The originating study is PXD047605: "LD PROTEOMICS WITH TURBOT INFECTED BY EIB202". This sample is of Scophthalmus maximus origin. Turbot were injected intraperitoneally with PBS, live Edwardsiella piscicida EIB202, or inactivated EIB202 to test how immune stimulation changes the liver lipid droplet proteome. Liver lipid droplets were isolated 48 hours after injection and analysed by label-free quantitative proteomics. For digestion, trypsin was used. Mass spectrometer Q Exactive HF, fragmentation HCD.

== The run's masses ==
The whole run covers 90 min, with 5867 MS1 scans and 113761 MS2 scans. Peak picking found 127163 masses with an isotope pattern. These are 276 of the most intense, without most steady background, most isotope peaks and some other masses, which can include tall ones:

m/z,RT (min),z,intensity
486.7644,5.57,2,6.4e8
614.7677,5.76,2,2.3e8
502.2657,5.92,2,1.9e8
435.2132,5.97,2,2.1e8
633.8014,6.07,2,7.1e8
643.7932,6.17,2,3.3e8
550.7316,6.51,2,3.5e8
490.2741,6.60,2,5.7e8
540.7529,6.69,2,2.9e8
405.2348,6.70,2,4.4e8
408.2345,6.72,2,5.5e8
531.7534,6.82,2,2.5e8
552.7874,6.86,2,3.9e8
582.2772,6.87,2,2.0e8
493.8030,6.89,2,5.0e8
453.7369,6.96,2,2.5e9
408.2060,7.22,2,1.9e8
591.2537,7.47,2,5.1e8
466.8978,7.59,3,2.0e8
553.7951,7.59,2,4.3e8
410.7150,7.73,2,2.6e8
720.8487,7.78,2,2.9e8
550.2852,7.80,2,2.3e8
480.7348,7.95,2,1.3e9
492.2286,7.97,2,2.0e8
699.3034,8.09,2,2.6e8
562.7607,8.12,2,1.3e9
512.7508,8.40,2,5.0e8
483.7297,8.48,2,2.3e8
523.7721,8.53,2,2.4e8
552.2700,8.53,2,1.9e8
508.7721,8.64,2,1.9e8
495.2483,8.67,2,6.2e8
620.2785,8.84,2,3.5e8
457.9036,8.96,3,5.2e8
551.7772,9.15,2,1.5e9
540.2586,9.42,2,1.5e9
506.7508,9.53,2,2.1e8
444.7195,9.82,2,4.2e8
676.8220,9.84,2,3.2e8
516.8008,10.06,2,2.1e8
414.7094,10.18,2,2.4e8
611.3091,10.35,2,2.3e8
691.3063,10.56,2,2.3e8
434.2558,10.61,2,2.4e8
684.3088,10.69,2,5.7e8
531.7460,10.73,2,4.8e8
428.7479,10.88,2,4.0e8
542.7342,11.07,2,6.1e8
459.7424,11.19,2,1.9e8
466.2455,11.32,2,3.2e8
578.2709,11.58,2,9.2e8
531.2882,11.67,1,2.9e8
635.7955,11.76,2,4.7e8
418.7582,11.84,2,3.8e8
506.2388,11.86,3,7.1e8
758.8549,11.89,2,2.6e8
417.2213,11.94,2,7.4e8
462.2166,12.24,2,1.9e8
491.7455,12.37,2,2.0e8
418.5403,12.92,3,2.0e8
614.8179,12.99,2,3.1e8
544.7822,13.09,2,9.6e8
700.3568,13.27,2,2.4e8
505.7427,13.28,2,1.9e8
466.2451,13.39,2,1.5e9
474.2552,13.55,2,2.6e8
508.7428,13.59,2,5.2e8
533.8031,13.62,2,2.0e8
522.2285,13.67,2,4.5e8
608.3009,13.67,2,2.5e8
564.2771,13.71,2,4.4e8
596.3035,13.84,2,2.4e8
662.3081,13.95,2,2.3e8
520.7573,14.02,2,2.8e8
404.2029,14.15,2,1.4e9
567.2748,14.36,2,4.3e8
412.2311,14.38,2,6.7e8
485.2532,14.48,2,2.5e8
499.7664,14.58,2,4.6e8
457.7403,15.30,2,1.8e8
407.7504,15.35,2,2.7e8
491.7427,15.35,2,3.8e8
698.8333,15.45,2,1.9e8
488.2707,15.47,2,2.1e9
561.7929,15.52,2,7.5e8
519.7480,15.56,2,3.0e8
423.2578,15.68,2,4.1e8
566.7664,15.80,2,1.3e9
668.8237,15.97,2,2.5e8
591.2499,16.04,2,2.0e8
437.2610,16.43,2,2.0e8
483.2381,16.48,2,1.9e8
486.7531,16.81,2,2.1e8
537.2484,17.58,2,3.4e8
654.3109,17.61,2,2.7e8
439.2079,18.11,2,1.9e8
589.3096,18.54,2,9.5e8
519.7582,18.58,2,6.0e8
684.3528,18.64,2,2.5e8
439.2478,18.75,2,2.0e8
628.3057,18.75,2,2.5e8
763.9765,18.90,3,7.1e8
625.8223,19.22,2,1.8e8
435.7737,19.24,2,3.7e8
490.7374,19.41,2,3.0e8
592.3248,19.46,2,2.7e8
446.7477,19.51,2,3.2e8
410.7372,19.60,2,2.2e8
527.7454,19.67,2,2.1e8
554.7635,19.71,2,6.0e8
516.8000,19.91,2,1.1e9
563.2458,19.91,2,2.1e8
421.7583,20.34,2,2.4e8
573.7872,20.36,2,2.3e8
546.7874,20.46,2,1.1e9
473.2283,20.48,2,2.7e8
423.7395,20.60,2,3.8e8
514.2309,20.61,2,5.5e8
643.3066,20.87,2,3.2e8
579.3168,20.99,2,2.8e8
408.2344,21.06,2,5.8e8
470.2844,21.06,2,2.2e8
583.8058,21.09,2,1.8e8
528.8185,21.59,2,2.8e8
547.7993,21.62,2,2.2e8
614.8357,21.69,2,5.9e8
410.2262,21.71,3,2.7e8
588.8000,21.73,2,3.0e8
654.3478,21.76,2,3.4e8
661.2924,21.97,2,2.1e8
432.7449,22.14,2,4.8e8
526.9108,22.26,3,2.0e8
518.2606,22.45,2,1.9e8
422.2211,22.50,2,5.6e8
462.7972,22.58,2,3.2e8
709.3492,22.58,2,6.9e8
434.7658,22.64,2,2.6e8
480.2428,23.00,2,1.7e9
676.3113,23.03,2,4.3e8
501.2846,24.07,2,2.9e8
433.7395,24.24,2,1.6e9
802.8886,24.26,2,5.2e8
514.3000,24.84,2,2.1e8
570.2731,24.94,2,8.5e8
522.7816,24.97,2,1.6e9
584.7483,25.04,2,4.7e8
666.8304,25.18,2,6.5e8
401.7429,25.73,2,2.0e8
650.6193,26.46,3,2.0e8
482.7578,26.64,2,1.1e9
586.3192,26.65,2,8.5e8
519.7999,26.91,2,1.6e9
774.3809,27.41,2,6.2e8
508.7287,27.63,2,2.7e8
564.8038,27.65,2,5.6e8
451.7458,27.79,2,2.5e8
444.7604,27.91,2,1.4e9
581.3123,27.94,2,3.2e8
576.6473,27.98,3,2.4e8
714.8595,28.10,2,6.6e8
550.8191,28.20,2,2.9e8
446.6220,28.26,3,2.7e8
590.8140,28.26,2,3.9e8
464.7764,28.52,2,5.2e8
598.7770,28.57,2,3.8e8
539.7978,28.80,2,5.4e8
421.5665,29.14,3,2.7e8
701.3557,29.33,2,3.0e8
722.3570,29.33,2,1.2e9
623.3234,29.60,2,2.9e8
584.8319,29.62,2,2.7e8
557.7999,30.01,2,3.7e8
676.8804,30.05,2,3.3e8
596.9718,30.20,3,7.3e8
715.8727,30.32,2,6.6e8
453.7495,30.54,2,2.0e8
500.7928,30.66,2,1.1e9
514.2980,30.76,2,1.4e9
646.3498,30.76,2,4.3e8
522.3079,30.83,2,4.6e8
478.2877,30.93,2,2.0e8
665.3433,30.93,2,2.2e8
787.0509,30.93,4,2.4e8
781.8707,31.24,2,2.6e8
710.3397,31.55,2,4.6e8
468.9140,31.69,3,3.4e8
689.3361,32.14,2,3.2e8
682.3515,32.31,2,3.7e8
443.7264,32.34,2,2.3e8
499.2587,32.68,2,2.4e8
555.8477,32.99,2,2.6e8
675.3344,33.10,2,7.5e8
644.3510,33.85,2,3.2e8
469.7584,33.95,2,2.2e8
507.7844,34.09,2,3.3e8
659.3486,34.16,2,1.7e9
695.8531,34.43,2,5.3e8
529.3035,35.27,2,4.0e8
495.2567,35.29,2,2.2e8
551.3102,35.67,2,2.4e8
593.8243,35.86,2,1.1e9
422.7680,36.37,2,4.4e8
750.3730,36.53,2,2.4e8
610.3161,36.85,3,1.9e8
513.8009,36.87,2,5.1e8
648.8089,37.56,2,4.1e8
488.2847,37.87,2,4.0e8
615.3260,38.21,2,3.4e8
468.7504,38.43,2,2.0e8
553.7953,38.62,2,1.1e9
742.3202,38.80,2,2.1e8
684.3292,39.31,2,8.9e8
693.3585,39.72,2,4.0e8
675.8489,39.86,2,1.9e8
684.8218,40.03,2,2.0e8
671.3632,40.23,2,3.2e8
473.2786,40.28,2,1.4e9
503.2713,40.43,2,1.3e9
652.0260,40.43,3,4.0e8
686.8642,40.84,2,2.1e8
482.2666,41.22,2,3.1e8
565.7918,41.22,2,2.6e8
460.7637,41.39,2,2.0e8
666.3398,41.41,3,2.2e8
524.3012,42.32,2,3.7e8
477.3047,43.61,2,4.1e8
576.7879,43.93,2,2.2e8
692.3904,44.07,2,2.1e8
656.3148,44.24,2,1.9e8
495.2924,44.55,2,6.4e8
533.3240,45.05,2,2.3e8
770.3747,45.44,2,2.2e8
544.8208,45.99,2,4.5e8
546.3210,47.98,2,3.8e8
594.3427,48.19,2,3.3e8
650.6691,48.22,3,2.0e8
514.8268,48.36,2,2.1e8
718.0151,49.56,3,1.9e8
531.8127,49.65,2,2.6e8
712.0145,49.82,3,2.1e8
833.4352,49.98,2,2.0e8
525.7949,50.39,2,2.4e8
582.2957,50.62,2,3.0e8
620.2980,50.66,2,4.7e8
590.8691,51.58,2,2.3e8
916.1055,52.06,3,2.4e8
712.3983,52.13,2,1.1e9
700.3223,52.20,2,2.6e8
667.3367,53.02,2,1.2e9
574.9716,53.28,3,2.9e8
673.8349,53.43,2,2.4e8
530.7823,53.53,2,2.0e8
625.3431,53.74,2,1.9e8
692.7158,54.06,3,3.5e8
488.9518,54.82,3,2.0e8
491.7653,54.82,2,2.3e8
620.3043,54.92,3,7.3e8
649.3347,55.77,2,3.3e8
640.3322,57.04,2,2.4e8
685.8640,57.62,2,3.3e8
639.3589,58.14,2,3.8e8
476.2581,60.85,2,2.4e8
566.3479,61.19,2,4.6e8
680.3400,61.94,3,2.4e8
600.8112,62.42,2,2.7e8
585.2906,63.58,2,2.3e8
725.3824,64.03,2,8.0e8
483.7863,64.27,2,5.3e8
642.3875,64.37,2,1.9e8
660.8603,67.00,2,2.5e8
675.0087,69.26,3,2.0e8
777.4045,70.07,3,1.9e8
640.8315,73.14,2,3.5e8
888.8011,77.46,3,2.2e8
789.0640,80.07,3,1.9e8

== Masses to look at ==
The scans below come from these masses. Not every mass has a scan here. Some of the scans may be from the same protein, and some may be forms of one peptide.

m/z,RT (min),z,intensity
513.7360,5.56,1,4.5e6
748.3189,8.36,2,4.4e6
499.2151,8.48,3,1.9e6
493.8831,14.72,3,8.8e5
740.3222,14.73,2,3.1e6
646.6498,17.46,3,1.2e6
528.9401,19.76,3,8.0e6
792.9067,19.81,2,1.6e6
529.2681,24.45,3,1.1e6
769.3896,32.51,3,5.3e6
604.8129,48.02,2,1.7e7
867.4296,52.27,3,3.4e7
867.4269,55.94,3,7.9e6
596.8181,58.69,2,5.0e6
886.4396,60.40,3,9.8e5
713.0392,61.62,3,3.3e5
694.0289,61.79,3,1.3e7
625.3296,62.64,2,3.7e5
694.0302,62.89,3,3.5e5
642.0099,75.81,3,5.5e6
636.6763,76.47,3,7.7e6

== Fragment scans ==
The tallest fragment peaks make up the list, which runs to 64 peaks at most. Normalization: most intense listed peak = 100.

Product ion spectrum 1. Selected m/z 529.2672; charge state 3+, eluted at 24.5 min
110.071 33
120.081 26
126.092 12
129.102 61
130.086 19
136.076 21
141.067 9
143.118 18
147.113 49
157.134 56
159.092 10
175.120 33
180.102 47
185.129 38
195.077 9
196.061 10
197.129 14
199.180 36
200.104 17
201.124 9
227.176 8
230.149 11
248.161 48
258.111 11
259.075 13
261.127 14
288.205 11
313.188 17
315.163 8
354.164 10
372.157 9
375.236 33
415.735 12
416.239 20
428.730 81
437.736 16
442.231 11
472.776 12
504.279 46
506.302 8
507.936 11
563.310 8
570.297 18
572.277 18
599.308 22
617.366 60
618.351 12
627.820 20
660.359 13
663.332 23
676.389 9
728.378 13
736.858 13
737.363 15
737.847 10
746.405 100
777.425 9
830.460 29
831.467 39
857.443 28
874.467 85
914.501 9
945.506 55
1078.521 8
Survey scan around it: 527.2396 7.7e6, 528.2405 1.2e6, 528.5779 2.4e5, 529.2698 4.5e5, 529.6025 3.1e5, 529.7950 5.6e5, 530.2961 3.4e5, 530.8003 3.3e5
Identified fragments: 147.113 -> y(1), 248.161 -> y(2), 563.310 -> y(5), 676.389 -> y(6), 777.425 -> y(7), 914.501 -> y(8), 599.308 -> y(11)^2, 627.820 -> y(12)^2, 663.332 -> y(13)^2, 736.858 -> y(14)^2, 261.127 -> b(2), 129.102 -> y(1)-H2O, 130.086 -> y(1)-NH3, 230.149 -> y(2)-H2O, 197.129 -> b(2)-CH4SO, 507.936 -> prec-CH4SO^3, 110.071 -> Imm-H, 737.363 -> y(14)^2 isotope
Peptide: IM[Oxidation]AGPN[Deamidated]AHTLSLDTK [good]

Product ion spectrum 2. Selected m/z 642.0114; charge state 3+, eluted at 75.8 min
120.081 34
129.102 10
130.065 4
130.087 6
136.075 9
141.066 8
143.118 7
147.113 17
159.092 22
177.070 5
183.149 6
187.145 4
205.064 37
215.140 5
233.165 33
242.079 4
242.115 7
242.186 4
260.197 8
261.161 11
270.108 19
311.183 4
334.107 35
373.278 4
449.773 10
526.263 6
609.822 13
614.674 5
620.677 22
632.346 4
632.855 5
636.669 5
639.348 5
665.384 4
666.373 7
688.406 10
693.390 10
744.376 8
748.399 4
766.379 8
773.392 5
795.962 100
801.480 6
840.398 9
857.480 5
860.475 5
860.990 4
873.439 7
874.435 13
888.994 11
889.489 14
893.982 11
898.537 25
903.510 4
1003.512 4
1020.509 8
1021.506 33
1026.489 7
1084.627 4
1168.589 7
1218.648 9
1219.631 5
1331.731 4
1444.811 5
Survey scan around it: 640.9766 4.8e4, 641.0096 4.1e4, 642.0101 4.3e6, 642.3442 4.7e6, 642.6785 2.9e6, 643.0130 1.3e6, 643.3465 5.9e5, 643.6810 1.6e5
Identified fragments: 147.113 -> y(1), 260.197 -> y(2), 373.278 -> y(3), 187.145 -> y(3)^2, 688.406 -> y(5), 801.480 -> y(6), 898.537 -> y(7), 449.773 -> y(7)^2, 1084.627 -> y(8), 795.962 -> y(13)^2, 860.475 -> y(14)^2, 888.994 -> y(15)^2, 205.064 -> b(2), 334.107 -> b(3), 840.398 -> b(8), 1026.489 -> b(9), 129.102 -> y(1)-H2O, 130.087 -> y(1)-NH3, 242.186 -> y(2)-H2O, 141.066 -> b(2)-CH4SO, 270.108 -> b(3)-CH4SO, 177.070 -> a(2), 620.677 -> prec-CH4SO^3, 311.183 -> internal-PGR, 526.263 -> internal-PLWE, 639.348 -> internal-PLWEL, 159.092 -> Imm-W, 889.489 -> y(15)^2 isotope
Peptide: M[Oxidation]GEPGRPVWPLWELLK [firm]

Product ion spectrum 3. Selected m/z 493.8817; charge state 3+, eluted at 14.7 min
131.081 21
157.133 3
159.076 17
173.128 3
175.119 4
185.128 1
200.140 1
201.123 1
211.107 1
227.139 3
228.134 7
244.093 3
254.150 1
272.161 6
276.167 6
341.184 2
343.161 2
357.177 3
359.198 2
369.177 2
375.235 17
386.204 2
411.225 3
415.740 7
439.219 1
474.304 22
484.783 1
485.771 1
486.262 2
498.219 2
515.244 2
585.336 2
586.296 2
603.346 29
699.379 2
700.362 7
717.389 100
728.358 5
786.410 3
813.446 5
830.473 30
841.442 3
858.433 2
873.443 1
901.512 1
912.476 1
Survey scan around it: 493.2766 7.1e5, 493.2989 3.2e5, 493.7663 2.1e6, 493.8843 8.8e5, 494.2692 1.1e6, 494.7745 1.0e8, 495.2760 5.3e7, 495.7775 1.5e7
Identified fragments: 175.119 -> y(1)
Peptide: HEEYLSTGPMC[Carbamidomethyl]R [tentative]
Probably co-isolated: SAINEVVTR [z=2] - 159.076 -> b(2), 272.161 -> b(3), 276.167 -> y(2), 375.235 -> y(3), 386.204 -> b(4), 474.304 -> y(4), 515.244 -> b(5), 603.346 -> y(5), 717.389 -> y(6), 830.473 -> y(7), 901.512 -> y(8)

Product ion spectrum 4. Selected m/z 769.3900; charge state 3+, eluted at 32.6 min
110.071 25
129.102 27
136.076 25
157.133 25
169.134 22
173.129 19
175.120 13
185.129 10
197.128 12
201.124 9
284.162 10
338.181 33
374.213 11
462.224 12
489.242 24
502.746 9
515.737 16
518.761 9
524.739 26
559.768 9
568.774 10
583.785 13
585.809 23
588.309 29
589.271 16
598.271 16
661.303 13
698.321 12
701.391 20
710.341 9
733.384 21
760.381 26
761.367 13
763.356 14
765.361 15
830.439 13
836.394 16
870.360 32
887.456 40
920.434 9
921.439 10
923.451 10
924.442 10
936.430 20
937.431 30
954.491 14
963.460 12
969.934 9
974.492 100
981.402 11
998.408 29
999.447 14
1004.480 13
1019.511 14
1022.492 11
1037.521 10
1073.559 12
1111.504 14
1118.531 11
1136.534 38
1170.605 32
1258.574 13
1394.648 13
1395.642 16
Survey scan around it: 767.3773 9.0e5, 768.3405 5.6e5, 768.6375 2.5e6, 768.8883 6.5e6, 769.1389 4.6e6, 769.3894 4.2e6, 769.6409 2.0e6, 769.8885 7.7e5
Identified fragments: 175.120 -> y(1), 374.213 -> y(3), 489.242 -> y(4), 588.309 -> y(5), 701.391 -> y(6), 830.439 -> y(7), 887.456 -> y(8), 974.492 -> y(9), 1073.559 -> y(10), 1170.605 -> y(11), 585.809 -> y(11)^2, 201.124 -> b(2), 921.439 -> b(10), 1022.492 -> b(11), 1136.534 -> b(12), 568.774 -> b(12)^2, 710.341 -> b(15)^2, 589.271 -> b(6)-H2O, 1004.480 -> b(11)-H2O, 502.746 -> b(11)-H2O^2, 1118.531 -> b(12)-H2O, 559.768 -> b(12)-H2O^2, 173.129 -> a(2), 169.134 -> internal-VP-CO, 197.128 -> internal-VP, 284.162 -> internal-PVS, 110.071 -> Imm-H
Peptide: TVPHDGGGSLTNPVSGELVDAQR [good]

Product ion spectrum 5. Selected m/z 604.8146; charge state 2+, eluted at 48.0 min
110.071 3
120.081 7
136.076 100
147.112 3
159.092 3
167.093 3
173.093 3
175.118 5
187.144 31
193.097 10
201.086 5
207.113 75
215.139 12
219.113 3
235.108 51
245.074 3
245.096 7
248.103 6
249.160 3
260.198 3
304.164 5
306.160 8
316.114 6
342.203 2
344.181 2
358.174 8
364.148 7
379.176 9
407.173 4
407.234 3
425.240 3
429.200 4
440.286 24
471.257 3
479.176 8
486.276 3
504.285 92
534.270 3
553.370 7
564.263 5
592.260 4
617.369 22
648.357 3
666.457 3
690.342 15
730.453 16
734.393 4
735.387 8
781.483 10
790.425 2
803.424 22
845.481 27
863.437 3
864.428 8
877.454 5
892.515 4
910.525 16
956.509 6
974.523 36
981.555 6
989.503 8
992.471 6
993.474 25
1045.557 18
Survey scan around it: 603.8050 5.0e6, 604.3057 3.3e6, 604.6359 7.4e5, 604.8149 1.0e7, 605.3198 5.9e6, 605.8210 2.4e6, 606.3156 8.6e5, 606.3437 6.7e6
Identified fragments: 147.112 -> y(1), 260.198 -> y(2), 407.234 -> y(3), 504.285 -> y(4), 617.369 -> y(5), 730.453 -> y(6), 845.481 -> y(7), 974.523 -> y(8), 1045.557 -> y(9), 235.108 -> b(2), 364.148 -> b(3), 479.176 -> b(4), 592.260 -> b(5), 440.286 -> y(4)-CH4SO, 486.276 -> y(4)-H2O, 553.370 -> y(5)-CH4SO, 666.457 -> y(6)-CH4SO, 781.483 -> y(7)-CH4SO, 910.525 -> y(8)-CH4SO, 956.509 -> y(8)-H2O, 981.555 -> y(9)-CH4SO, 207.113 -> a(2), 564.263 -> a(5), 173.093 -> internal-AE-CO, 201.086 -> internal-AE, 245.096 -> internal-PM[Oxidation], 316.114 -> internal-AED, 342.203 -> internal-DLL, 429.200 -> internal-AEDL, 136.076 -> Imm-Y
Peptide: YAEDLLPM[Oxidation]LK [firm]

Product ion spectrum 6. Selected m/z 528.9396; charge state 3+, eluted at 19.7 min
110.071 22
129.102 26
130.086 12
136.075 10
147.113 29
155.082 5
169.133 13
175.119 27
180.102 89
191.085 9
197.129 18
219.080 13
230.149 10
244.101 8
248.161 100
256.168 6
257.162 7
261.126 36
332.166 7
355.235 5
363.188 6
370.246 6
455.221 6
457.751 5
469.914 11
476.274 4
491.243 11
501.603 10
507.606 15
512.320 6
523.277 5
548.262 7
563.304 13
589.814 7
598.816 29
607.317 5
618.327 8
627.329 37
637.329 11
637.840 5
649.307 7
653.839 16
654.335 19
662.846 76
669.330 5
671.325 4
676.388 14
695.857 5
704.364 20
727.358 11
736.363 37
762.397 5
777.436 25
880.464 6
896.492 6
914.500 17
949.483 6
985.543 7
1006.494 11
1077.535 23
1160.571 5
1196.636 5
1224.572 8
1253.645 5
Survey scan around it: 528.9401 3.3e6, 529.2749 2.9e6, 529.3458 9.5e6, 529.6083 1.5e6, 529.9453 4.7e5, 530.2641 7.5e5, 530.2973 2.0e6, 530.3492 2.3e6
Compared with scan 1, the neutral mass is about 0.98 Da lighter. Shared peaks include that scan's b(2), y(1), y(2), y(5), y(6), y(7) and y(8). Shifted by that mass, divided by the ion's charge: that scan's y(11)^2 to 598.816, y(12)^2 to 627.329, y(13)^2 to 662.846, y(14)^2 to 736.363.
Identified fragments: 147.113 -> y(1), 248.161 -> y(2), 363.188 -> y(3), 476.274 -> y(4), 563.304 -> y(5), 676.388 -> y(6), 777.436 -> y(7), 914.500 -> y(8), 457.751 -> y(8)^2, 985.543 -> y(9), 1196.636 -> y(11), 598.816 -> y(11)^2, 1253.645 -> y(12), 627.329 -> y(12)^2, 662.846 -> y(13)^2, 736.363 -> y(14)^2, 491.243 -> y(14)^3, 261.126 -> b(2), 332.166 -> b(3), 671.325 -> b(7), 455.221 -> b(9)^2, 669.330 -> b(13)^2, 129.102 -> y(1)-H2O, 130.086 -> y(1)-NH3, 230.149 -> y(2)-H2O, 896.492 -> y(8)-H2O, 589.814 -> y(11)-H2O^2, 618.327 -> y(12)-H2O^2, 653.839 -> y(13)-H2O^2, 654.335 -> y(13)-NH3^2, 704.364 -> y(14)-CH4SO^2, 727.358 -> y(14)-H2O^2, 197.129 -> b(2)-CH4SO, 607.317 -> b(7)-CH4SO, 507.606 -> prec-CH4SO^3, 155.082 -> internal-GP, 191.085 -> internal-M[Oxidation]A-CO, 219.080 -> internal-M[Oxidation]A, 110.071 -> Imm-H
Peptide: IM[Oxidation]AGPNAHTLSLDTK [firm]

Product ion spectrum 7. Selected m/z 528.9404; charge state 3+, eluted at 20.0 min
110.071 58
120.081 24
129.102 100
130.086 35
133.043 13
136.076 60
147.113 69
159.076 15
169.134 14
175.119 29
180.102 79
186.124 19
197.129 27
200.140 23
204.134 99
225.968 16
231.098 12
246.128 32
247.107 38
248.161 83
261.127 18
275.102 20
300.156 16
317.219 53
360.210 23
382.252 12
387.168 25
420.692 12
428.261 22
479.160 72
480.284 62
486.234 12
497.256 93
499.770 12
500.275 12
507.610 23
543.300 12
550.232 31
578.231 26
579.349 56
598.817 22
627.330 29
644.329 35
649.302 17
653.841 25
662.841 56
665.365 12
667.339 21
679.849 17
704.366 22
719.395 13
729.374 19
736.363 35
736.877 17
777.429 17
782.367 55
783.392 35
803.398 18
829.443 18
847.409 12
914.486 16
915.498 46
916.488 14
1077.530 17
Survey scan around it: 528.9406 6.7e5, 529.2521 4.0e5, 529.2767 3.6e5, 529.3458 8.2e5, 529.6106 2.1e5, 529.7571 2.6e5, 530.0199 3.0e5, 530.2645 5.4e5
The same precursor as scan 6 and at about the same time. The peaks in common include scan 6's y(1), y(2), y(7), y(8), y(11)^2, y(12)^2, y(13)^2 and y(14)^2.
Identified fragments: 147.113 -> y(1), 248.161 -> y(2), 777.429 -> y(7), 914.486 -> y(8), 598.817 -> y(11)^2, 627.330 -> y(12)^2, 662.841 -> y(13)^2, 736.363 -> y(14)^2, 261.127 -> b(2), 486.234 -> b(5), 129.102 -> y(1)-H2O, 130.086 -> y(1)-NH3, 653.841 -> y(13)-H2O^2, 704.366 -> y(14)-CH4SO^2, 197.129 -> b(2)-CH4SO, 507.610 -> prec-CH4SO^3, 110.071 -> Imm-H
Peptide: IM[Oxidation]AGPNAHTLSLDTK [firm]

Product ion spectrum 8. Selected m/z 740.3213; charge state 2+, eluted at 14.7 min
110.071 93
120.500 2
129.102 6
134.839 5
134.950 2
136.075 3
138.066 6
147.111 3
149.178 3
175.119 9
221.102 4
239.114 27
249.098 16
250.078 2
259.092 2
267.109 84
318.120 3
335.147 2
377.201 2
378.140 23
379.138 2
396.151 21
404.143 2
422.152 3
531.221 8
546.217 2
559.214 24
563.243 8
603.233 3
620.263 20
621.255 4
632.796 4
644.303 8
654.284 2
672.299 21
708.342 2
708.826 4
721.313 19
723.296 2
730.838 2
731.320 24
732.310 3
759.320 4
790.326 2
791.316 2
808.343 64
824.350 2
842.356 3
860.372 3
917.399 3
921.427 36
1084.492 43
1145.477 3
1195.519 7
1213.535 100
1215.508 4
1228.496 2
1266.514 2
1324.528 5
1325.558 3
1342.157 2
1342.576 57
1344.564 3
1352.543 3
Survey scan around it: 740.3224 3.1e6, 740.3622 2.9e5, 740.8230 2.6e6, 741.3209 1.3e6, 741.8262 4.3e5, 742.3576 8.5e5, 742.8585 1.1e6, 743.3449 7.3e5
Identified fragments: 175.119 -> y(1), 335.147 -> y(2), 563.243 -> y(4), 620.263 -> y(5), 721.313 -> y(6), 808.343 -> y(7), 921.427 -> y(8), 1084.492 -> y(9), 1213.535 -> y(10), 1342.576 -> y(11), 267.109 -> b(2), 396.151 -> b(3), 559.214 -> b(4), 672.299 -> b(5), 860.372 -> b(7), 917.399 -> b(8), 318.120 -> y(2)-NH3, 546.217 -> y(4)-NH3, 603.233 -> y(5)-NH3, 790.326 -> y(7)-H2O, 791.316 -> y(7)-NH3, 1195.519 -> y(10)-H2O, 1325.558 -> y(11)-NH3, 249.098 -> b(2)-H2O, 378.140 -> b(3)-H2O, 654.284 -> b(5)-H2O, 239.114 -> a(2), 531.221 -> a(4), 644.303 -> a(5), 731.320 -> prec-H2O^2, 259.092 -> internal-EE, 404.143 -> internal-EEY-H2O, 422.152 -> internal-EEY, 110.071 -> Imm-H, 136.075 -> Imm-Y
Peptide: HEEYLSTGPMC[Carbamidomethyl]R [firm]

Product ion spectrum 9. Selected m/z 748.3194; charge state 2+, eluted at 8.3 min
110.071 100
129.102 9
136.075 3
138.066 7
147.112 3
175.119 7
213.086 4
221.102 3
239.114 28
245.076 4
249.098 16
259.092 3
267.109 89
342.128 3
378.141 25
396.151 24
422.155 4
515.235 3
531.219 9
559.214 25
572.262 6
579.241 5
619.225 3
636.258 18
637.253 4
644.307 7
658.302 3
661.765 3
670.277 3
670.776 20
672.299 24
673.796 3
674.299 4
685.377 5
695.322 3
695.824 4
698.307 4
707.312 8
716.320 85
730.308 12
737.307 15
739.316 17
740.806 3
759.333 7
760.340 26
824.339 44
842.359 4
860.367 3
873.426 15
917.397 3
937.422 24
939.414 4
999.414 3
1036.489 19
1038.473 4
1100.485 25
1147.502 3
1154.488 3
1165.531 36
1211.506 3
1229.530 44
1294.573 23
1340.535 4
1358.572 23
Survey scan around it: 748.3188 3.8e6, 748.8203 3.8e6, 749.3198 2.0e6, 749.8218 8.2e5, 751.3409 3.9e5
Relative to scan 8, the neutral mass is about 16.00 Da heavier. The peaks in common include scan 8's b(2), b(3), b(4), b(5), b(8) and y(1). Moved by the same mass: scan 8's y(4) to 579.241, y(5) to 636.258, y(6) to 737.307, y(7) to 824.339, y(8) to 937.422.
Identified fragments: 175.119 -> y(1), 579.241 -> y(4), 636.258 -> y(5), 737.307 -> y(6), 824.339 -> y(7), 937.422 -> y(8), 1100.485 -> y(9), 1229.530 -> y(10), 1358.572 -> y(11), 267.109 -> b(2), 396.151 -> b(3), 559.214 -> b(4), 672.299 -> b(5), 759.333 -> b(6), 917.397 -> b(8), 572.262 -> y(5)-CH4SO, 760.340 -> y(7)-CH4SO, 873.426 -> y(8)-CH4SO, 1036.489 -> y(9)-CH4SO, 1165.531 -> y(10)-CH4SO, 1294.573 -> y(11)-CH4SO, 249.098 -> b(2)-H2O, 378.141 -> b(3)-H2O, 239.114 -> a(2), 531.219 -> a(4), 644.307 -> a(5), 716.320 -> prec-CH4SO^2, 739.316 -> prec-H2O^2, 259.092 -> internal-EE, 422.155 -> internal-EEY, 110.071 -> Imm-H, 136.075 -> Imm-Y
Peptide: HEEYLSTGPM[Oxidation]C[Carbamidomethyl]R [firm]

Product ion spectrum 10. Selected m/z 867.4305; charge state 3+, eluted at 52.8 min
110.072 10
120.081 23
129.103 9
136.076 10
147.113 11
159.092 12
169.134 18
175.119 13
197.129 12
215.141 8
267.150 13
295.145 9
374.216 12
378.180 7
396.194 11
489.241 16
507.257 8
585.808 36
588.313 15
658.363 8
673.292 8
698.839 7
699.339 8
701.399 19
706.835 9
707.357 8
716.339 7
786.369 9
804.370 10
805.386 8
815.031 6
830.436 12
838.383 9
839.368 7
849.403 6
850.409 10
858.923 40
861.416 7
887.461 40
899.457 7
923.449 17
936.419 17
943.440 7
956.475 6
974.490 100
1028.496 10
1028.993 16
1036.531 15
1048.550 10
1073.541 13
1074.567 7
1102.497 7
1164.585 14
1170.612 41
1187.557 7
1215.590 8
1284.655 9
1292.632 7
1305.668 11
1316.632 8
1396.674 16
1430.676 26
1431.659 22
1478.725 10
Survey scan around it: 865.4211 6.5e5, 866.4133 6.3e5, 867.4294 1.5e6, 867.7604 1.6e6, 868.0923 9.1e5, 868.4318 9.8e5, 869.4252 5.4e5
Against scan 4, the neutral mass is about 294.12 Da heavier. The peaks in common include that scan's y(4), y(5), y(6), y(7), y(8), y(9), y(11) and y(11)^2. Shifted by that mass: scan 4's b(11) to 1316.632 (b(13) here), b(12) to 1430.676 (b(14) here).
Identified fragments: 175.119 -> y(1), 374.216 -> y(3), 489.241 -> y(4), 588.313 -> y(5), 701.399 -> y(6), 830.436 -> y(7), 887.461 -> y(8), 974.490 -> y(9), 1170.612 -> y(11), 585.808 -> y(11)^2, 1284.655 -> y(12), 295.145 -> b(2), 396.194 -> b(3), 1102.497 -> b(11), 1215.590 -> b(12), 1316.632 -> b(13), 1430.676 -> b(14), 956.475 -> y(9)-H2O, 378.180 -> b(3)-H2O, 706.835 -> b(14)-H2O^2, 805.386 -> b(16)-NH3^2, 267.150 -> a(2), 861.416 -> prec-H2O^3, 169.134 -> internal-VP-CO, 197.129 -> internal-VP, 215.141 -> internal-LT, 110.072 -> Imm-H, 120.081 -> Imm-F
Peptide: FFTVPHDGGGSLTNPVSGELVDAQR [firm]

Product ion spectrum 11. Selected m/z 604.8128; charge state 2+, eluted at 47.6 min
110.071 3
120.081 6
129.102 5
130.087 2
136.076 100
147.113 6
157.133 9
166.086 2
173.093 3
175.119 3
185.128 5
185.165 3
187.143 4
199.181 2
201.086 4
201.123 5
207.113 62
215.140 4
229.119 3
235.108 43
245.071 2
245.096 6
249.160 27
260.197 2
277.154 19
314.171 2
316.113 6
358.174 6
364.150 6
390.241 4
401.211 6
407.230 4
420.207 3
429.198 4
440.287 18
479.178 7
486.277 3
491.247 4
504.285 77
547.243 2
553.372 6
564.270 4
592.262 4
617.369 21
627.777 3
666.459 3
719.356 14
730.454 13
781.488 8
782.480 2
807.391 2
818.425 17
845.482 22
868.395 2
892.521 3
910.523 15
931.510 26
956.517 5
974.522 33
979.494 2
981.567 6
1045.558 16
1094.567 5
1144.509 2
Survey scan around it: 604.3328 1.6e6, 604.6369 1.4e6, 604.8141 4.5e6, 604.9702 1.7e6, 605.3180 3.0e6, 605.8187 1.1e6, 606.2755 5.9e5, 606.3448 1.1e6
The same precursor as scan 5 and at about the same time. Recurring here: scan 5's y(2), y(3), y(4), y(5), y(6), y(7), y(8) and y(9).
Identified fragments: 147.113 -> y(1), 260.197 -> y(2), 407.230 -> y(3), 504.285 -> y(4), 617.369 -> y(5), 730.454 -> y(6), 845.482 -> y(7), 974.522 -> y(8), 1045.558 -> y(9), 235.108 -> b(2), 364.150 -> b(3), 479.178 -> b(4), 592.262 -> b(5), 129.102 -> y(1)-H2O, 130.087 -> y(1)-NH3, 440.287 -> y(4)-CH4SO, 486.277 -> y(4)-H2O, 553.372 -> y(5)-CH4SO, 666.459 -> y(6)-CH4SO, 910.523 -> y(8)-CH4SO, 956.517 -> y(8)-H2O, 981.567 -> y(9)-CH4SO, 207.113 -> a(2), 564.270 -> a(5), 173.093 -> internal-AE-CO, 201.086 -> internal-AE, 201.123 -> internal-DL-CO, 229.119 -> internal-DL, 245.096 -> internal-PM[Oxidation], 316.113 -> internal-AED, 429.198 -> internal-AEDL, 136.076 -> Imm-Y
Peptide: YAEDLLPM[Oxidation]LK [firm]

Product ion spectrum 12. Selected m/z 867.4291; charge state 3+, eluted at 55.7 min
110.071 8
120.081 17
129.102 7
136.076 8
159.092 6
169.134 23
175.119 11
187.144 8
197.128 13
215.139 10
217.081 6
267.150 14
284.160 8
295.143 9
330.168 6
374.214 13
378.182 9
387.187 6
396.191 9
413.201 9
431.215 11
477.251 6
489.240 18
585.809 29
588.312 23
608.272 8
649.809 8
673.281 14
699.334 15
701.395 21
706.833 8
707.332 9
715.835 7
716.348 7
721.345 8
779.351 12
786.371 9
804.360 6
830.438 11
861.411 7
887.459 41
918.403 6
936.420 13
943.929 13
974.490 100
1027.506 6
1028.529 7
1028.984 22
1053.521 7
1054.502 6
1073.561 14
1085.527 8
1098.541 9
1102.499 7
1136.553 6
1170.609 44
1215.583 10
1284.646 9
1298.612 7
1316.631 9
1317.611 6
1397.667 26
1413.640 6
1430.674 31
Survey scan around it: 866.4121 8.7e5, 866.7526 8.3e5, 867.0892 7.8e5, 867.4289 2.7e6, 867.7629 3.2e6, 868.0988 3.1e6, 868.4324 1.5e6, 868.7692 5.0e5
Same precursor as scan 10, but 3 min later. The peaks in common include scan 10's y(5), y(6), y(7), y(8), y(9), y(11), y(11)^2 and y(12).
Identified fragments: 175.119 -> y(1), 374.214 -> y(3), 489.240 -> y(4), 588.312 -> y(5), 701.395 -> y(6), 830.438 -> y(7), 887.459 -> y(8), 974.490 -> y(9), 1073.561 -> y(10), 1170.609 -> y(11), 585.809 -> y(11)^2, 1284.646 -> y(12), 1053.521 -> y(21)^2, 295.143 -> b(2), 396.191 -> b(3), 1102.499 -> b(11), 1215.583 -> b(12), 1316.631 -> b(13), 1430.674 -> b(14), 715.835 -> b(14)^2, 378.182 -> b(3)-H2O, 477.251 -> b(4)-H2O, 1298.612 -> b(13)-H2O, 649.809 -> b(13)-H2O^2, 1413.640 -> b(14)-NH3, 706.833 -> b(14)-H2O^2, 707.332 -> b(14)-NH3^2, 267.150 -> a(2), 169.134 -> internal-VP-CO, 197.128 -> internal-VP, 284.160 -> internal-PVS, 387.187 -> internal-SGEL, 110.071 -> Imm-H, 120.081 -> Imm-F
Peptide: FFTVPHDGGGSLTNPVSGELVDAQR [firm]
Probably co-isolated: LTDTLGLTDLC[Carbamidomethyl]PSNAQLISC[Carbamidomethyl]HNR [z=3] - 215.139 -> b(2), 330.168 -> b(3), 431.215 -> b(4), 673.281 -> y(5), 786.371 -> y(6), 1027.506 -> y(8), 1098.541 -> y(9)

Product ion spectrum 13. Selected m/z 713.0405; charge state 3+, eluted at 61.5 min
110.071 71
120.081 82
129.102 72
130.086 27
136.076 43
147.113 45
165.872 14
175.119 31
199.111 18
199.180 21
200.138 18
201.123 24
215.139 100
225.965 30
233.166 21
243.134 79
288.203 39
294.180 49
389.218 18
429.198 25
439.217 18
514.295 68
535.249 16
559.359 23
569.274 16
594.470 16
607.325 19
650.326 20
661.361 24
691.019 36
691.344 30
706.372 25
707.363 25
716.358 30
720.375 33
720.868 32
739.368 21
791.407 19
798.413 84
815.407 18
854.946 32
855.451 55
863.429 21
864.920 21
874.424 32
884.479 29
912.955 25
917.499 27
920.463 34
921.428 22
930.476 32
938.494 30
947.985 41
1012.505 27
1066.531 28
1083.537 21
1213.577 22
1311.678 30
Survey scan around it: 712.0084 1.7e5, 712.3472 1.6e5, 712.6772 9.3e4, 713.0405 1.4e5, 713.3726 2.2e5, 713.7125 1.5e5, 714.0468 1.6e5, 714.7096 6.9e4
Identified fragments: 175.119 -> y(1), 288.203 -> y(2), 514.295 -> y(4), 661.361 -> y(5), 855.451 -> y(6), 1083.537 -> y(8), 1311.678 -> y(10), 720.375 -> y(11)^2, 798.413 -> y(13)^2, 854.946 -> y(14)^2, 947.985 -> y(16)^2, 1012.505 -> y(17)^2, 243.134 -> b(2), 429.198 -> b(4), 1066.531 -> y(8)-NH3, 215.139 -> a(2), 707.363 -> prec-NH3^3, 110.071 -> Imm-H, 120.081 -> Imm-F
Peptide: LEADLGVQVEEVH[Carbamidomethyl]FPELR [tentative]

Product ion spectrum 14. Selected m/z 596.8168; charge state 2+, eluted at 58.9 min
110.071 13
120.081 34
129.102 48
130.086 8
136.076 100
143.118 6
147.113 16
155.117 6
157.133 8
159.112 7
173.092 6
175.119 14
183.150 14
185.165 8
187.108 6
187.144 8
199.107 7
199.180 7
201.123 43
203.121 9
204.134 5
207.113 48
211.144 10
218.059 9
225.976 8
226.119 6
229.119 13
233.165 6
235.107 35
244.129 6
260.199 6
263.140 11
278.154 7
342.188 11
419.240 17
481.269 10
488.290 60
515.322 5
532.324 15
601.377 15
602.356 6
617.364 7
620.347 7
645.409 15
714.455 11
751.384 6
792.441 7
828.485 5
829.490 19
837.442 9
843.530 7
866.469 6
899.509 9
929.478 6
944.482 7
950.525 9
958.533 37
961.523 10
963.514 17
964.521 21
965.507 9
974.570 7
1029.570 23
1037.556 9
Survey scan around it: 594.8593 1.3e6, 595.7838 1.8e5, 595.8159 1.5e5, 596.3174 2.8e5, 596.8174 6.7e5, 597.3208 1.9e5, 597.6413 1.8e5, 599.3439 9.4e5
Relative to scan 11, this peptide measures about 15.99 Da lighter. Shared peaks include that scan's b(2), y(1) and y(2). Shifted by that mass: that scan's y(4) to 488.290, y(5) to 601.377, y(6) to 714.455, y(7) to 829.490, y(8) to 958.533.
Identified fragments: 147.113 -> y(1), 260.199 -> y(2), 488.290 -> y(4), 601.377 -> y(5), 714.455 -> y(6), 829.490 -> y(7), 958.533 -> y(8), 1029.570 -> y(9), 235.107 -> b(2), 129.102 -> y(1)-H2O, 130.086 -> y(1)-NH3, 207.113 -> a(2), 183.150 -> internal-LP-CO, 201.123 -> internal-DL-CO, 211.144 -> internal-LP, 229.119 -> internal-DL, 342.188 -> internal-LPM, 136.076 -> Imm-Y
Peptide: YAEDLLPMLK [firm]

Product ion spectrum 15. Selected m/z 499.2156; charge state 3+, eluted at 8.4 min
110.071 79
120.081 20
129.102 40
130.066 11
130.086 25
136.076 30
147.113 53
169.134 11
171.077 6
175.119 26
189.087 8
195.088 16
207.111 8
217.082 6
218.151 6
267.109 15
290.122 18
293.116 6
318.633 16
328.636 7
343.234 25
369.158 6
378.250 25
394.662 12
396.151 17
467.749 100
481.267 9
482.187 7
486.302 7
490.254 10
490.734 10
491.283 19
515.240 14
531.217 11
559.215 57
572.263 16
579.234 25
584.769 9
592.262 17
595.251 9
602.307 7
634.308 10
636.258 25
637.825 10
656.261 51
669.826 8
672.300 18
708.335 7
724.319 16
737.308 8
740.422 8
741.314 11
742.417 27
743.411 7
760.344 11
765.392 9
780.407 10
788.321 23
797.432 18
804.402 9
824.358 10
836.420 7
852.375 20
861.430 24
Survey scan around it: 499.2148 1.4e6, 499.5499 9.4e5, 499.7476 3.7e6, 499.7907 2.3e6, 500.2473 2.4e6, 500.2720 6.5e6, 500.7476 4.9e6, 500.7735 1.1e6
The same neutral mass as scan 9, at another charge and at about the same time. The peaks in common include that scan's b(2), b(3), b(4), b(5), y(1), y(4), y(5) and y(6).
Identified fragments: 175.119 -> y(1), 482.187 -> y(3), 579.234 -> y(4), 290.122 -> y(4)^2, 636.258 -> y(5), 318.633 -> y(5)^2, 737.308 -> y(6), 369.158 -> y(6)^2, 267.109 -> b(2), 396.151 -> b(3), 559.215 -> b(4), 672.300 -> b(5), 515.240 -> y(4)-CH4SO, 572.263 -> y(5)-CH4SO, 760.344 -> y(7)-CH4SO, 741.314 -> b(6)-H2O, 531.217 -> a(4), 110.071 -> Imm-H, 136.076 -> Imm-Y
Peptide: HEEYLSTGPM[Oxidation]C[Carbamidomethyl]R [firm]

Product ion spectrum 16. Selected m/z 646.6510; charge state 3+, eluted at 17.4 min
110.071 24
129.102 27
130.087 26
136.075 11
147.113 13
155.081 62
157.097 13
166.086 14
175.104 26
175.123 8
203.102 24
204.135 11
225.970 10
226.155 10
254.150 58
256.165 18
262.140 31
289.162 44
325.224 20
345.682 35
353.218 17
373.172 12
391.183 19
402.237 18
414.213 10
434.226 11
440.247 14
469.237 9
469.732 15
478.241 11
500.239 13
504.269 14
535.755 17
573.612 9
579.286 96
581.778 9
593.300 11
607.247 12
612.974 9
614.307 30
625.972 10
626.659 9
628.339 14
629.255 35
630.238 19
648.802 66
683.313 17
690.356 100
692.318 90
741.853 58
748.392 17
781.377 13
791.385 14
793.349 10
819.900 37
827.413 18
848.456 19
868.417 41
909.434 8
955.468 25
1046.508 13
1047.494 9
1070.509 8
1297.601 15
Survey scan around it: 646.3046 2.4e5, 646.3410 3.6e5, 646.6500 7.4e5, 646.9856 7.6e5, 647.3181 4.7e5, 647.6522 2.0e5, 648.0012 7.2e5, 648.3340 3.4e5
Identified fragments: 593.300 -> y(5), 690.356 -> y(6), 345.682 -> y(6)^2, 827.413 -> y(7), 414.213 -> y(7)^2, 955.468 -> y(8), 478.241 -> y(8)^2, 1070.509 -> y(9), 535.755 -> y(9)^2, 648.802 -> y(11)^2, 692.318 -> y(12)^2, 741.853 -> y(13)^2, 791.385 -> y(14)^2, 819.900 -> y(15)^2, 868.417 -> y(16)^2, 579.286 -> y(16)^3, 203.102 -> b(2), 469.237 -> y(8)-H2O^2, 469.732 -> y(8)-NH3^2, 683.313 -> y(12)-H2O^2, 175.104 -> a(2), 129.102 -> internal-GV-CO, 155.081 -> internal-PG, 157.097 -> internal-GV, 254.150 -> internal-PGV, 256.165 -> internal-GVV, 353.218 -> internal-PGVV, 440.247 -> internal-PGVVS, 607.247 -> internal-PEN[Deamidated]QH, 110.071 -> Imm-H, 136.075 -> Imm-Y
Peptide: TTPGVVSPEN[Deamidated]QHPPYTGR [firm]

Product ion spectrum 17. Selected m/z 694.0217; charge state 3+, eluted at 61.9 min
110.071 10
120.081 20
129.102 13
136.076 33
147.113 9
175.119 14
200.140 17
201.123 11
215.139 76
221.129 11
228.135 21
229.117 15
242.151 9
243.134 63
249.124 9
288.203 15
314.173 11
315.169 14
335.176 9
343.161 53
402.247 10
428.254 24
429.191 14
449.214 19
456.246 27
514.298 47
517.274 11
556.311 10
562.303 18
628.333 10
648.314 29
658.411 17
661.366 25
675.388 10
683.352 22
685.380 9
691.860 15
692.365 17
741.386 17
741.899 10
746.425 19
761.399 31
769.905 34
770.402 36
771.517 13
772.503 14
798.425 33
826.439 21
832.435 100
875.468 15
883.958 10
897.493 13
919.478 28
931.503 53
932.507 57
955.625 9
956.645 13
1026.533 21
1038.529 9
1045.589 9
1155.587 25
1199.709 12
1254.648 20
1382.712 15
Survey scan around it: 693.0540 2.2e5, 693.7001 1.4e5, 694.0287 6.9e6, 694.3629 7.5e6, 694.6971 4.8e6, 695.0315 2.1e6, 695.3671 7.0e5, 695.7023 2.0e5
Identified fragments: 175.119 -> y(1), 288.203 -> y(2), 514.298 -> y(4), 661.366 -> y(5), 798.425 -> y(6), 897.493 -> y(7), 1026.533 -> y(8), 1155.587 -> y(9), 1254.648 -> y(10), 1382.712 -> y(11), 691.860 -> y(11)^2, 741.386 -> y(12)^2, 769.905 -> y(13)^2, 883.958 -> y(15)^2, 919.478 -> y(16)^2, 243.134 -> b(2), 314.173 -> b(3), 429.191 -> b(4), 826.439 -> b(8), 832.435 -> b(15)^2, 683.352 -> y(11)-NH3^2, 761.399 -> y(13)-NH3^2, 215.139 -> a(2), 200.140 -> internal-VQ-CO, 228.135 -> internal-VQ, 110.071 -> Imm-H, 120.081 -> Imm-F, 692.365 -> y(11)^2 isotope, 770.402 -> y(13)^2 isotope
Peptide: LEADLGVQVEEVHFPELR [good]
Probably co-isolated: LDNLVAIMDINR [z=2] - 229.117 -> b(2), 343.161 -> b(3), 402.247 -> y(3), 456.246 -> b(4), 517.274 -> y(4), 648.314 -> y(5), 931.503 -> y(8)

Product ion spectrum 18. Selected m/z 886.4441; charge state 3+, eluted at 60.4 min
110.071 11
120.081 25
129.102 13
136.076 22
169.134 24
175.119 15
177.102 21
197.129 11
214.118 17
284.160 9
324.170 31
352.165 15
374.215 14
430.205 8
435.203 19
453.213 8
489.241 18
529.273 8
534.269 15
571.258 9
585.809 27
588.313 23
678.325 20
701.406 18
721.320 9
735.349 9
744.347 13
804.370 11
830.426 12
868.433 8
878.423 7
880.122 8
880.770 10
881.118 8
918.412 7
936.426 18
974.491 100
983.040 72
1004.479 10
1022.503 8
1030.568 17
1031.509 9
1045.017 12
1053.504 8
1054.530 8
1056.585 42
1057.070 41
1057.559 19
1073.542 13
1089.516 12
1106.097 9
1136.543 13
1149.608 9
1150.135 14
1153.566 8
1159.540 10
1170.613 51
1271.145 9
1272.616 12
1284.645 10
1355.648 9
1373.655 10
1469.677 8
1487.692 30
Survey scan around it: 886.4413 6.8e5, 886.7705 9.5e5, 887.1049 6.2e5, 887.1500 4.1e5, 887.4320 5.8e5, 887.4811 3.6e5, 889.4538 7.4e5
Identified fragments: 175.119 -> y(1), 374.215 -> y(3), 489.241 -> y(4), 588.313 -> y(5), 701.406 -> y(6), 830.426 -> y(7), 974.491 -> y(9), 1073.542 -> y(10), 1170.613 -> y(11), 585.809 -> y(11)^2, 1284.645 -> y(12), 1053.504 -> y(21)^2, 1153.566 -> y(23)^2, 352.165 -> b(2), 453.213 -> b(3), 1159.540 -> b(11), 1272.616 -> b(12), 1373.655 -> b(13), 1487.692 -> b(14), 744.347 -> b(14)^2, 1045.017 -> y(21)-NH3^2, 435.203 -> b(3)-H2O, 534.269 -> b(4)-H2O, 571.258 -> b(11)-H2O^2, 1355.648 -> b(13)-H2O, 678.325 -> b(13)-H2O^2, 1469.677 -> b(14)-H2O, 735.349 -> b(14)-H2O^2, 177.102 -> a(1), 324.170 -> a(2), 880.770 -> prec-NH3^3, 169.134 -> internal-VP-CO, 197.129 -> internal-VP, 284.160 -> internal-PVS, 110.071 -> Imm-H, 120.081 -> Imm-F
Peptide: [Carbamidomethyl]-FFTVPHDGGGSLTNPVSGELVDAQR [speculative]

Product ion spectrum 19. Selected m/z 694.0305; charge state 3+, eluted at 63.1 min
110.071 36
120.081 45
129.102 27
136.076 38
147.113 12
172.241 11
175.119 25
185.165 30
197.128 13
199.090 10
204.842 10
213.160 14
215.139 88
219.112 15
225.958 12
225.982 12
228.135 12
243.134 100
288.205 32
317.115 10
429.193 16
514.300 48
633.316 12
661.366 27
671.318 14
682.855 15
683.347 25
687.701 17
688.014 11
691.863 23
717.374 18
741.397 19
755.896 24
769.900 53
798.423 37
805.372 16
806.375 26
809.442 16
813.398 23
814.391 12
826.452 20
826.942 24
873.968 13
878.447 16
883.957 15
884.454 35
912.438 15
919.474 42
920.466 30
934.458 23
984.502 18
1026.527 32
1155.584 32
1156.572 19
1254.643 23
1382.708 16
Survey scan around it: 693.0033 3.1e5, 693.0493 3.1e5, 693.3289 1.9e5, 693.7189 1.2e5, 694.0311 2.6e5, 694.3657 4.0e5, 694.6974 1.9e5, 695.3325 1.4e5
Same precursor as scan 17. Shared peaks include that scan's y(9), y(10), y(11), y(11)^2, y(12)^2, y(13)^2, y(15)^2 and y(16)^2.
Identified fragments: 175.119 -> y(1), 288.205 -> y(2), 514.300 -> y(4), 661.366 -> y(5), 798.423 -> y(6), 1026.527 -> y(8), 1155.584 -> y(9), 1254.643 -> y(10), 1382.708 -> y(11), 691.863 -> y(11)^2, 741.397 -> y(12)^2, 769.900 -> y(13)^2, 826.452 -> y(14)^2, 883.957 -> y(15)^2, 919.474 -> y(16)^2, 243.134 -> b(2), 429.193 -> b(4), 682.855 -> y(11)-H2O^2, 683.347 -> y(11)-NH3^2, 215.139 -> a(2), 688.014 -> prec-H2O^3, 228.135 -> internal-VQ, 110.071 -> Imm-H, 120.081 -> Imm-F
Peptide: LEADLGVQVEEVHFPELR [firm]

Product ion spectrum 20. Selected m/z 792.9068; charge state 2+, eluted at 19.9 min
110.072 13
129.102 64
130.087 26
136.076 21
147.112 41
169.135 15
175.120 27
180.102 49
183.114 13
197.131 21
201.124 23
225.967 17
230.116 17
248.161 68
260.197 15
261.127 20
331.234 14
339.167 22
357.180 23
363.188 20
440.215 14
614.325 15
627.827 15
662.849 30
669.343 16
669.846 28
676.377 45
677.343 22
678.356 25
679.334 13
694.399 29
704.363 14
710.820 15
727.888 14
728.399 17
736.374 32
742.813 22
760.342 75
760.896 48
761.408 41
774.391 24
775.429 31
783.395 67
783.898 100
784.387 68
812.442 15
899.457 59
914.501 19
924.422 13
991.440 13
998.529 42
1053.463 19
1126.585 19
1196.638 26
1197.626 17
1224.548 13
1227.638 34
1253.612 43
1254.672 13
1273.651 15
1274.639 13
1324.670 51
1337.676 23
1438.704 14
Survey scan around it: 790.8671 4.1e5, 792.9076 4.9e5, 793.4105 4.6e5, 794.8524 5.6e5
Same neutral mass as scan 7, in a different charge state and at about the same time. Shared peaks include that scan's b(2), y(1), y(2), y(8), y(13)^2 and y(14)^2.
Identified fragments: 147.112 -> y(1), 248.161 -> y(2), 363.188 -> y(3), 676.377 -> y(6), 914.501 -> y(8), 1196.638 -> y(11), 1324.670 -> y(13), 662.849 -> y(13)^2, 736.374 -> y(14)^2, 261.127 -> b(2), 1337.676 -> b(13), 669.343 -> b(13)^2, 1438.704 -> b(14), 129.102 -> y(1)-H2O, 130.087 -> y(1)-NH3, 704.363 -> y(14)-CH4SO^2, 197.131 -> b(2)-CH4SO, 1273.651 -> b(13)-CH4SO, 783.898 -> prec-H2O^2, 784.387 -> prec-NH3^2, 110.072 -> Imm-H
Peptide: IM[Oxidation]AGPNAHTLSLDTK [firm]

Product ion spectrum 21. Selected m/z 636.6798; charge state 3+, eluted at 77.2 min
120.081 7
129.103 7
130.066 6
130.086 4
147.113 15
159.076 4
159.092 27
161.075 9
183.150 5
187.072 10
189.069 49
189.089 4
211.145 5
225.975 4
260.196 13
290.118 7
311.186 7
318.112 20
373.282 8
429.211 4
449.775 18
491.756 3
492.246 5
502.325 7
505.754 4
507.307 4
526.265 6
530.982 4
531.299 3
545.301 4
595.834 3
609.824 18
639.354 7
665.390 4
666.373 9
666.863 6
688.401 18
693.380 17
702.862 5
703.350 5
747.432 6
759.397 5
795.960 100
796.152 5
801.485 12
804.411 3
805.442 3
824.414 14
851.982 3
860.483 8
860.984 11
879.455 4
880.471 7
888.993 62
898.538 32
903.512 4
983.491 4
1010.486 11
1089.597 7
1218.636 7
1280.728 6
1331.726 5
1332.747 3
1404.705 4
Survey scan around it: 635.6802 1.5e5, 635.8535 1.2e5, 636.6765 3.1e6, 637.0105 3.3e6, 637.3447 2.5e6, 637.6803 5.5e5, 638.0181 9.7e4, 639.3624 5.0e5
Against scan 2, the neutral mass is about 15.99 Da lighter. Recurring here: scan 2's y(3), y(5), y(6), y(7), y(7)^2, y(13)^2, y(14)^2 and y(15)^2. Moved by the same mass: scan 2's b(2) to 189.069, b(3) to 318.112, b(8) to 824.414, b(9) to 1010.486.
Identified fragments: 147.113 -> y(1), 260.196 -> y(2), 373.282 -> y(3), 502.325 -> y(4), 688.401 -> y(5), 801.485 -> y(6), 898.538 -> y(7), 449.775 -> y(7)^2, 1280.728 -> y(10), 747.432 -> y(12)^2, 795.960 -> y(13)^2, 860.483 -> y(14)^2, 888.993 -> y(15)^2, 189.069 -> b(2), 318.112 -> b(3), 824.414 -> b(8), 1010.486 -> b(9), 505.754 -> b(9)^2, 129.103 -> y(1)-H2O, 130.086 -> y(1)-NH3, 880.471 -> y(15)-NH3^2, 161.075 -> a(2), 290.118 -> a(3), 159.076 -> internal-GE-CO, 183.150 -> internal-PL-CO, 187.072 -> internal-GE, 211.145 -> internal-PL, 429.211 -> internal-LWE, 507.307 -> internal-PGRPV, 526.265 -> internal-PLWE, 693.380 -> internal-PGRPVW, 159.092 -> Imm-W, 860.984 -> y(14)^2 isotope
Peptide: MGEPGRPVWPLWELLK [firm]

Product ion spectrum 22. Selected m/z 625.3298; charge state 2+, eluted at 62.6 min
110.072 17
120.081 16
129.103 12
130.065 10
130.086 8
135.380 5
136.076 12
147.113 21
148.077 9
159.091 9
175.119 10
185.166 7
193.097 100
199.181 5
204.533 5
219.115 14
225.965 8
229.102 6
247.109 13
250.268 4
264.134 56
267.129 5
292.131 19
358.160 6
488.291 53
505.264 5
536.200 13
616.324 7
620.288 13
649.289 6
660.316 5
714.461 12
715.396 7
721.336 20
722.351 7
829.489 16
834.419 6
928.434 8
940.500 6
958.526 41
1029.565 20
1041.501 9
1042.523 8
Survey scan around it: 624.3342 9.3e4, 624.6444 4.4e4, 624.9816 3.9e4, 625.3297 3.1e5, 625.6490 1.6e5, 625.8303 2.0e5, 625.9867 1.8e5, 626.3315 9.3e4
Against scan 14, the neutral mass is about 57.03 Da heavier. The peaks in common include that scan's y(1), y(4), y(6), y(7), y(8) and y(9). Moved by the same mass: that scan's b(2) to 292.131.
Identified fragments: 147.113 -> y(1), 488.291 -> y(4), 714.461 -> y(6), 829.489 -> y(7), 958.526 -> y(8), 1029.565 -> y(9), 292.131 -> b(2), 536.200 -> b(4), 649.289 -> b(5), 129.103 -> y(1)-H2O, 130.086 -> y(1)-NH3, 193.097 -> a(1), 264.134 -> a(2), 616.324 -> prec-H2O^2, 229.102 -> internal-PM, 358.160 -> internal-EDL, 136.076 -> Imm-Y
Peptide: [Carbamidomethyl]-YAEDLLPMLK [good]

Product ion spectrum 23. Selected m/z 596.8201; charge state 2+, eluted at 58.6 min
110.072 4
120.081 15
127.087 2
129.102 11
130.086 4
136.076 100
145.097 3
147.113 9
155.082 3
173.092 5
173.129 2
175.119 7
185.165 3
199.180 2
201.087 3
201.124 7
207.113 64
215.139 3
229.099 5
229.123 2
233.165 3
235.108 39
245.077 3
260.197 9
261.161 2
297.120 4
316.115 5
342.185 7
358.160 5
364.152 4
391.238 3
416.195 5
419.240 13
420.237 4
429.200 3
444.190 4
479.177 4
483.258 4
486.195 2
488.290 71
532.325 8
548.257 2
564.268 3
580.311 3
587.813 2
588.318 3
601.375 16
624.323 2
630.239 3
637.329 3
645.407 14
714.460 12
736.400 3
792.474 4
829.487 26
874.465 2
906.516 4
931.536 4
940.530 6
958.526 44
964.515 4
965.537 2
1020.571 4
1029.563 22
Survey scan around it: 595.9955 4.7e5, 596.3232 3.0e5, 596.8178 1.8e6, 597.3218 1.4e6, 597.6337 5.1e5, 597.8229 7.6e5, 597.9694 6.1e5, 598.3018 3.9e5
The same precursor as scan 14 and at about the same time. Shared peaks include scan 14's y(1), y(2), y(4), y(5), y(6), y(7), y(8) and y(9).
Identified fragments: 147.113 -> y(1), 260.197 -> y(2), 391.238 -> y(3), 488.290 -> y(4), 601.375 -> y(5), 714.460 -> y(6), 829.487 -> y(7), 958.526 -> y(8), 1029.563 -> y(9), 235.108 -> b(2), 364.152 -> b(3), 479.177 -> b(4), 129.102 -> y(1)-H2O, 130.086 -> y(1)-NH3, 207.113 -> a(2), 587.813 -> prec-H2O^2, 201.087 -> internal-AE, 229.099 -> internal-PM, 245.077 -> internal-ED, 316.115 -> internal-AED, 342.185 -> internal-LPM, 358.160 -> internal-EDL, 429.200 -> internal-AEDL, 136.076 -> Imm-Y, 588.318 -> prec-H2O^2 isotope
Peptide: YAEDLLPMLK [firm]
Probably co-isolated: ATNNFLLPFR [z=2] - 173.092 -> b(2), 175.119 -> y(1), 419.240 -> y(3), 532.325 -> y(4), 645.407 -> y(5), 792.474 -> y(6), 906.516 -> y(7)

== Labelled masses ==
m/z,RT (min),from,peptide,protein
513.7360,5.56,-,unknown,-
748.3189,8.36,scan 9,HEEYLSTGPM[Oxidation]C[Carbamidomethyl]R,faah2b
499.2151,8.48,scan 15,HEEYLSTGPM[Oxidation]C[Carbamidomethyl]R,faah2b
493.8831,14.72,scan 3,HEEYLSTGPMC[Carbamidomethyl]R (uncertain),"faah2b, if the peptide is right"
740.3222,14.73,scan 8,HEEYLSTGPMC[Carbamidomethyl]R,faah2b
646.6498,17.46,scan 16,TTPGVVSPEN[Deamidated]QHPPYTGR,faah2b
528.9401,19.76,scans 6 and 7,IM[Oxidation]AGPNAHTLSLDTK,faah2b
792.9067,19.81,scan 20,IM[Oxidation]AGPNAHTLSLDTK,faah2b
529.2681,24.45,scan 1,IM[Oxidation]AGPN[Deamidated]AHTLSLDTK,faah2b
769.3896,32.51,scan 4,TVPHDGGGSLTNPVSGELVDAQR,faah2b
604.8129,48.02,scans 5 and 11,YAEDLLPM[Oxidation]LK,faah2b
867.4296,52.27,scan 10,FFTVPHDGGGSLTNPVSGELVDAQR,faah2b
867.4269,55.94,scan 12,FFTVPHDGGGSLTNPVSGELVDAQR,faah2b
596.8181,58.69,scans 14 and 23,YAEDLLPMLK,faah2b
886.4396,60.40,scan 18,[Carbamidomethyl]-FFTVPHDGGGSLTNPVSGELVDAQR (only a guess),"faah2b, if the peptide is right"
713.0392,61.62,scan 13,LEADLGVQVEEVH[Carbamidomethyl]FPELR (only a guess),"faah2b, if the peptide is right"
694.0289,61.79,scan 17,LEADLGVQVEEVHFPELR,faah2b
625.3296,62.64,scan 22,[Carbamidomethyl]-YAEDLLPMLK,faah2b
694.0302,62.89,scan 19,LEADLGVQVEEVHFPELR,faah2b
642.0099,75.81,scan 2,M[Oxidation]GEPGRPVWPLWELLK,faah2b
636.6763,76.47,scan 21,MGEPGRPVWPLWELLK,faah2b

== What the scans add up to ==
- Scans 1, 2, 4, 5, 6, 7, 8, 9, 10, 11, 12, 14, 15, 16, 17, 19, 20, 21, 22 and 23: 8 peptides of Fatty acid amide hydrolase 2b (faah2b, A0A8D3A3L4). These scans cover residues 245-299, 307-331, 338-355 and 382-397 of its 531 residues. Scans 3, 13 and 18 may belong here too.